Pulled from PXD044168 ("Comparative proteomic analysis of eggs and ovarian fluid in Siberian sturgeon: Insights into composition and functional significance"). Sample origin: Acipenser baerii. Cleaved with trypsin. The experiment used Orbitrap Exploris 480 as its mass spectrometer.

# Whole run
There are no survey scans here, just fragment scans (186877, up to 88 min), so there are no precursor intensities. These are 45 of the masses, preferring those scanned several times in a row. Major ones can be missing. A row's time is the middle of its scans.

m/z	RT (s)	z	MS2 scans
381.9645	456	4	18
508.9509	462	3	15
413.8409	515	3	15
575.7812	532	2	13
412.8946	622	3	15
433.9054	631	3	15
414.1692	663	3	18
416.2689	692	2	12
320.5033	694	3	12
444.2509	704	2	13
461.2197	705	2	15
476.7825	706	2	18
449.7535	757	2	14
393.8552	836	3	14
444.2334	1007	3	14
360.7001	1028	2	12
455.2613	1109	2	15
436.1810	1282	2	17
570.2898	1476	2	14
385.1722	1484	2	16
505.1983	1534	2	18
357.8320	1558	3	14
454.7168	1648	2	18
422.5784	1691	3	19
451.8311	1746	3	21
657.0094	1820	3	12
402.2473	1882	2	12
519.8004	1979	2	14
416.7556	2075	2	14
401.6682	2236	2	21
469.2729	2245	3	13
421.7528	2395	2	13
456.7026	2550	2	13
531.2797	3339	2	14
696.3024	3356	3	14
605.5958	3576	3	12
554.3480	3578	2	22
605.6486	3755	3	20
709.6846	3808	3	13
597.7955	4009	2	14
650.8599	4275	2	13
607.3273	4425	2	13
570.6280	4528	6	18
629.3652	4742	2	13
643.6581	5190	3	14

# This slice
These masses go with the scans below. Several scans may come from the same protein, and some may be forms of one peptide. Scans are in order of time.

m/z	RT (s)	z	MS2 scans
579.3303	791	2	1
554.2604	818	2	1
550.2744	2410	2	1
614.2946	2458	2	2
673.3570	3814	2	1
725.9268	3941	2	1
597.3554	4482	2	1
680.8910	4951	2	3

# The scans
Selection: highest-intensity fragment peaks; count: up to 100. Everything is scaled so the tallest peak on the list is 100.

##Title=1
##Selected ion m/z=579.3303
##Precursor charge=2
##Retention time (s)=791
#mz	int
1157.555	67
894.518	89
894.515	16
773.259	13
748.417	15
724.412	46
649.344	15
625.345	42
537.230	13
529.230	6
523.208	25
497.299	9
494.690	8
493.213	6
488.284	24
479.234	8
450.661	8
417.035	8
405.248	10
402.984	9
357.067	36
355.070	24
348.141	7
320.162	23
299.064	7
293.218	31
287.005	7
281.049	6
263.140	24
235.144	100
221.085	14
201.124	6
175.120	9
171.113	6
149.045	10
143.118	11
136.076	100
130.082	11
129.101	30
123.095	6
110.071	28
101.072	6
Peptide: YVGIVHNQVK at M+1 (99%)
Protein: Reticulon (RTN3, A0AAD8FT04, Acipenser oxyrinchus)
Ion assignments: 101.072 immonium Q, 110.071 immonium H, 129.101 y1-H2O, 136.076 immonium Y, 143.118 internal-GI-CO, 171.113 internal-GI, 235.144 a2, 263.140 b2, 320.162 b3, 488.284 y4, 497.299 y9^2, 625.345 y5, 724.412 y6, 894.515 y8

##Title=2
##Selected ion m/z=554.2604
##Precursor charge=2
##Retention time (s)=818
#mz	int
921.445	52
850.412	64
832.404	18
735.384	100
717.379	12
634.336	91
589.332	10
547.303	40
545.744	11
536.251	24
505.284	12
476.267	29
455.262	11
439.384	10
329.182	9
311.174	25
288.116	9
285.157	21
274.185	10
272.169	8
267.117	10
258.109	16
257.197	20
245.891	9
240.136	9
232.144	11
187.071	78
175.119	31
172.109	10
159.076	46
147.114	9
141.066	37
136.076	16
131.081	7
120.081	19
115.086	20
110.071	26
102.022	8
Peptide: ADADTSAAMVR (99%)
Protein: Aflatoxin B1 aldehyde reductase member 4 (EOD39_17736, A0A444V2R4, Acipenser ruthenus)
Ion assignments: 159.076 a2, 175.119 y1, 187.071 b2, 258.109 b3, 274.185 y2, 476.267 y4, 545.744 p-NH3^2, 547.303 y5, 634.336 y6, 717.379 y7-H2O, 735.384 y7, 832.404 y8-H2O, 850.412 y8, 921.445 y9

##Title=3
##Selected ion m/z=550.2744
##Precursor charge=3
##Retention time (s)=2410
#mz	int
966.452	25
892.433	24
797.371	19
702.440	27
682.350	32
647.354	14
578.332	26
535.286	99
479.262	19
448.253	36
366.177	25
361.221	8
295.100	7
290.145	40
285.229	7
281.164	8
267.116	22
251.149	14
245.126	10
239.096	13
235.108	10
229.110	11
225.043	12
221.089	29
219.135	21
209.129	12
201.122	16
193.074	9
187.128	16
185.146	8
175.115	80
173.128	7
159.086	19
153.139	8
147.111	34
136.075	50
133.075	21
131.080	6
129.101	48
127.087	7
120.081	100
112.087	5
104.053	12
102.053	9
Peptide: IHDLVSADDFSSVSR at M+1 (99%)
Protein: Neuroserpin (EOD39_5674, A0A444UD94, Acipenser ruthenus)
Ion assignments: 112.087 immonium R-NH3, 120.081 immonium F, 235.108 internal-FS, 245.126 y2-NH3, 251.149 b2, 361.221 y3, 366.177 b3, 448.253 y4, 479.262 b4, 535.286 y5, 578.332 b5, 647.354 b6-H2O, 682.350 y6, 797.371 y7, 966.452 b9

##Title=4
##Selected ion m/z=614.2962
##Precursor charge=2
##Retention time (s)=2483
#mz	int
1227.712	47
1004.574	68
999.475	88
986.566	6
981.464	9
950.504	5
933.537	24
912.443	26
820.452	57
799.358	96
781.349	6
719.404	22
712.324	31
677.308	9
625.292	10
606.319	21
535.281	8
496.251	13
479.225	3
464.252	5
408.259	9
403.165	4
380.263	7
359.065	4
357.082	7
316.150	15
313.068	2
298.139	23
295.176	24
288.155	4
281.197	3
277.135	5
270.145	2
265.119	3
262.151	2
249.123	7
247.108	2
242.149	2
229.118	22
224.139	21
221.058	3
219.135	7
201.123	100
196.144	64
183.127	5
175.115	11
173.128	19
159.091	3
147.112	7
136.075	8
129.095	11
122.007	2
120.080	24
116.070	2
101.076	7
Peptide: DISLSSESFSR (99%)
Protein: Reticulon (RTN3, A0AAD8FT04, Acipenser oxyrinchus)
Ion assignments: 120.080 immonium F, 201.123 a2, 229.118 b2, 262.151 y2, 288.155 a3, 298.139 b3-H2O, 316.150 b3, 479.225 y4-NH3, 496.251 y4, 625.292 y5, 712.324 y6, 781.349 y7-H2O, 799.358 y7, 912.443 y8, 981.464 y9-H2O, 999.475 y9

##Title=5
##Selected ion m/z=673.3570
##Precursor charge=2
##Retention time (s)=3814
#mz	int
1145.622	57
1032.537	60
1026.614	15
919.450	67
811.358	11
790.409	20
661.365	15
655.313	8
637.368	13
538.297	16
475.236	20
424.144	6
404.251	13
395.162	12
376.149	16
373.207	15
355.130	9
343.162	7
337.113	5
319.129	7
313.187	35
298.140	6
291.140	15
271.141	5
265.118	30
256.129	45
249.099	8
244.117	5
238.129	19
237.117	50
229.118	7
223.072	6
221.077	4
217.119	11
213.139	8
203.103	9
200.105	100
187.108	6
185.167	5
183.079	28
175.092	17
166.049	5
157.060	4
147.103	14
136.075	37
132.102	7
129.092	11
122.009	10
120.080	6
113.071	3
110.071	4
Peptide: AQLIEEWASAVK at M+1 (90%)
Protein: Neuroserpin (EOD39_5674, A0A444UD94, Acipenser ruthenus)
Ion assignments: 183.079 b2-NH3, 200.105 b2, 313.187 b3, 404.251 y4, 661.365 y6, 790.409 y7, 919.450 y8, 1032.537 y9, 1145.622 y10

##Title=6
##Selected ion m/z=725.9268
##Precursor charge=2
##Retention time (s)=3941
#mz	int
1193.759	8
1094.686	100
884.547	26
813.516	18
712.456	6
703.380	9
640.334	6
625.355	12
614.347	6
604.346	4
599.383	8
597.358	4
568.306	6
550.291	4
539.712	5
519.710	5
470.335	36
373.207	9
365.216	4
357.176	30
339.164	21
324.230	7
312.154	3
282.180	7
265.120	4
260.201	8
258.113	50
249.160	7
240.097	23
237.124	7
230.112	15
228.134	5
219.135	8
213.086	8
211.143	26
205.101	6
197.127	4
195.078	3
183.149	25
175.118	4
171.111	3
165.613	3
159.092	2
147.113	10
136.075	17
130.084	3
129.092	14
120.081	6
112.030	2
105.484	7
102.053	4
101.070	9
Peptide: QEVPLATLEPIIK (99%)
Protein: Neuroserpin (EOD39_5674, A0A444UD94, Acipenser ruthenus)
Ion assignments: 101.070 a1, 147.113 y1, 183.149 internal-PL-CO, 197.127 internal-VP, 211.143 internal-PL, 230.112 a2, 240.097 b2-H2O, 258.113 b2, 260.201 y2, 282.180 internal-PLA, 324.230 internal-PII, 339.164 b3-H2O, 357.176 b3, 470.335 y4, 550.291 b5-NH3, 599.383 y5, 625.355 internal-PLATLE, 712.456 y6, 813.516 y7, 884.547 y8, 1094.686 y10, 1193.759 y11

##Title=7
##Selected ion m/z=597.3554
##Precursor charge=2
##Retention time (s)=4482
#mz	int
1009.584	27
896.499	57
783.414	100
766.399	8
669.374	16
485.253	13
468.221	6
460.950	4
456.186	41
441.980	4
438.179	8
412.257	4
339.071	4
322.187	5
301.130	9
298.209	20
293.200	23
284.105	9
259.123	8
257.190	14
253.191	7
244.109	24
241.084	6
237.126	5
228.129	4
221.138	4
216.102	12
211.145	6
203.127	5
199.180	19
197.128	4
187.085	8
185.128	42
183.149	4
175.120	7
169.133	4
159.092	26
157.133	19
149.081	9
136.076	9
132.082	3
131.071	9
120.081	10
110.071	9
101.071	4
Peptide: LALINAIYFR (99%)
Protein: Neuroserpin (EOD39_5674, A0A444UD94, Acipenser ruthenus)
Ion assignments: 120.081 immonium F, 136.076 immonium Y, 157.133 a2, 175.120 y1, 185.128 b2, 298.209 b3, 322.187 y2, 412.257 internal-ALIN, 468.221 y3-NH3, 485.253 y3, 669.374 y5, 783.414 y6, 896.499 y7, 1009.584 y8

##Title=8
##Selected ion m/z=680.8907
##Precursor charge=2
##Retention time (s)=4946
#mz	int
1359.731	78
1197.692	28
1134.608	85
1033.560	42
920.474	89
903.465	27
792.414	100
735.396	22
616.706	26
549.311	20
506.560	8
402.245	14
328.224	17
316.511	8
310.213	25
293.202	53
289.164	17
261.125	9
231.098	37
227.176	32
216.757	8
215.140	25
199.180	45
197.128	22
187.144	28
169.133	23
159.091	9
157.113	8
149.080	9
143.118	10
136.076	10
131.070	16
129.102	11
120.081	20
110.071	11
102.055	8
Peptide: LLTLQGWFINR (99%)
Protein: ATP synthase subunit a (ATP6, T1WDU7, Acipenser ruthenus)
Ion assignments: 120.081 immonium F, 159.091 immonium W, 187.144 internal-LT-CO, 197.128 internal-LT-H2O, 199.180 a2, 215.140 internal-LT, 227.176 b2, 289.164 y2, 310.213 b3-H2O, 328.224 b3, 402.245 y3, 549.311 y4, 735.396 y5, 792.414 y6, 920.474 y7, 1033.560 y8, 1134.608 y9

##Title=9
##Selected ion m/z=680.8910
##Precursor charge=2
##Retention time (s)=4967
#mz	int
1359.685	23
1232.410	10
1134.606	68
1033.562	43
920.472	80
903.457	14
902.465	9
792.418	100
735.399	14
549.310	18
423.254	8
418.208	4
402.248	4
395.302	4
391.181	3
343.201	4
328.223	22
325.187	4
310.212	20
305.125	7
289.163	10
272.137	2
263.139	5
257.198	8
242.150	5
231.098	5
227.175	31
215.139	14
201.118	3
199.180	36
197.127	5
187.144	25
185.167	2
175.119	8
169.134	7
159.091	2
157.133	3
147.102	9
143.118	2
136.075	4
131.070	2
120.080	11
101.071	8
The same precursor as scan 8 and at about the same time. The peaks in common include scan 8's y2, y3, y4, y5, y6, y7, y8 and y9.
Peptide: LLTLQGWFINR (99%)
Protein: ATP synthase subunit a (ATP6, T1WDU7, Acipenser ruthenus)
Ion assignments: 101.071 immonium Q, 120.080 immonium F, 159.091 immonium W, 175.119 y1, 187.144 internal-LT-CO, 197.127 internal-LT-H2O, 199.180 a2, 215.139 internal-LT, 227.175 b2, 242.150 internal-LQ, 272.137 y2-NH3, 289.163 y2, 310.212 b3-H2O, 328.223 b3, 402.248 y3, 549.310 y4, 735.399 y5, 792.418 y6, 903.457 y7-NH3, 920.472 y7, 1033.562 y8, 1134.606 y9

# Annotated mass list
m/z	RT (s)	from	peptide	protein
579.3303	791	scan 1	YVGIVHNQVK at M+1	RTN3
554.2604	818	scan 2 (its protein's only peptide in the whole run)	ADADTSAAMVR	Aflatoxin B1 aldehyde reductase member 4 (A0A444V2R4) (rests on one peptide)
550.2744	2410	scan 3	IHDLVSADDFSSVSR at M+1	Neuroserpin (A0A444UD94)
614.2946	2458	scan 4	DISLSSESFSR	RTN3
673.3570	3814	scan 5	AQLIEEWASAVK at M+1	Neuroserpin (A0A444UD94)
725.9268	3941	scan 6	QEVPLATLEPIIK	Neuroserpin (A0A444UD94)
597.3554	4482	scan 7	LALINAIYFR	Neuroserpin (A0A444UD94)
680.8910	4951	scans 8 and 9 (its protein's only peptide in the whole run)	LLTLQGWFINR	ATP6 (rests on one peptide)

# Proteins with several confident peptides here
- Scans 1 and 4: 2 peptides of Reticulon (RTN3, A0AAD8FT04, Acipenser oxyrinchus). These scans cover residues 1160-1170 and 1245-1254 of its 1273 residues.
- Scans 3, 5, 6 and 7: 4 peptides of Neuroserpin (EOD39_5674, A0A444UD94, Acipenser ruthenus). These scans cover residues 163-187 and 260-284 of its 410 residues.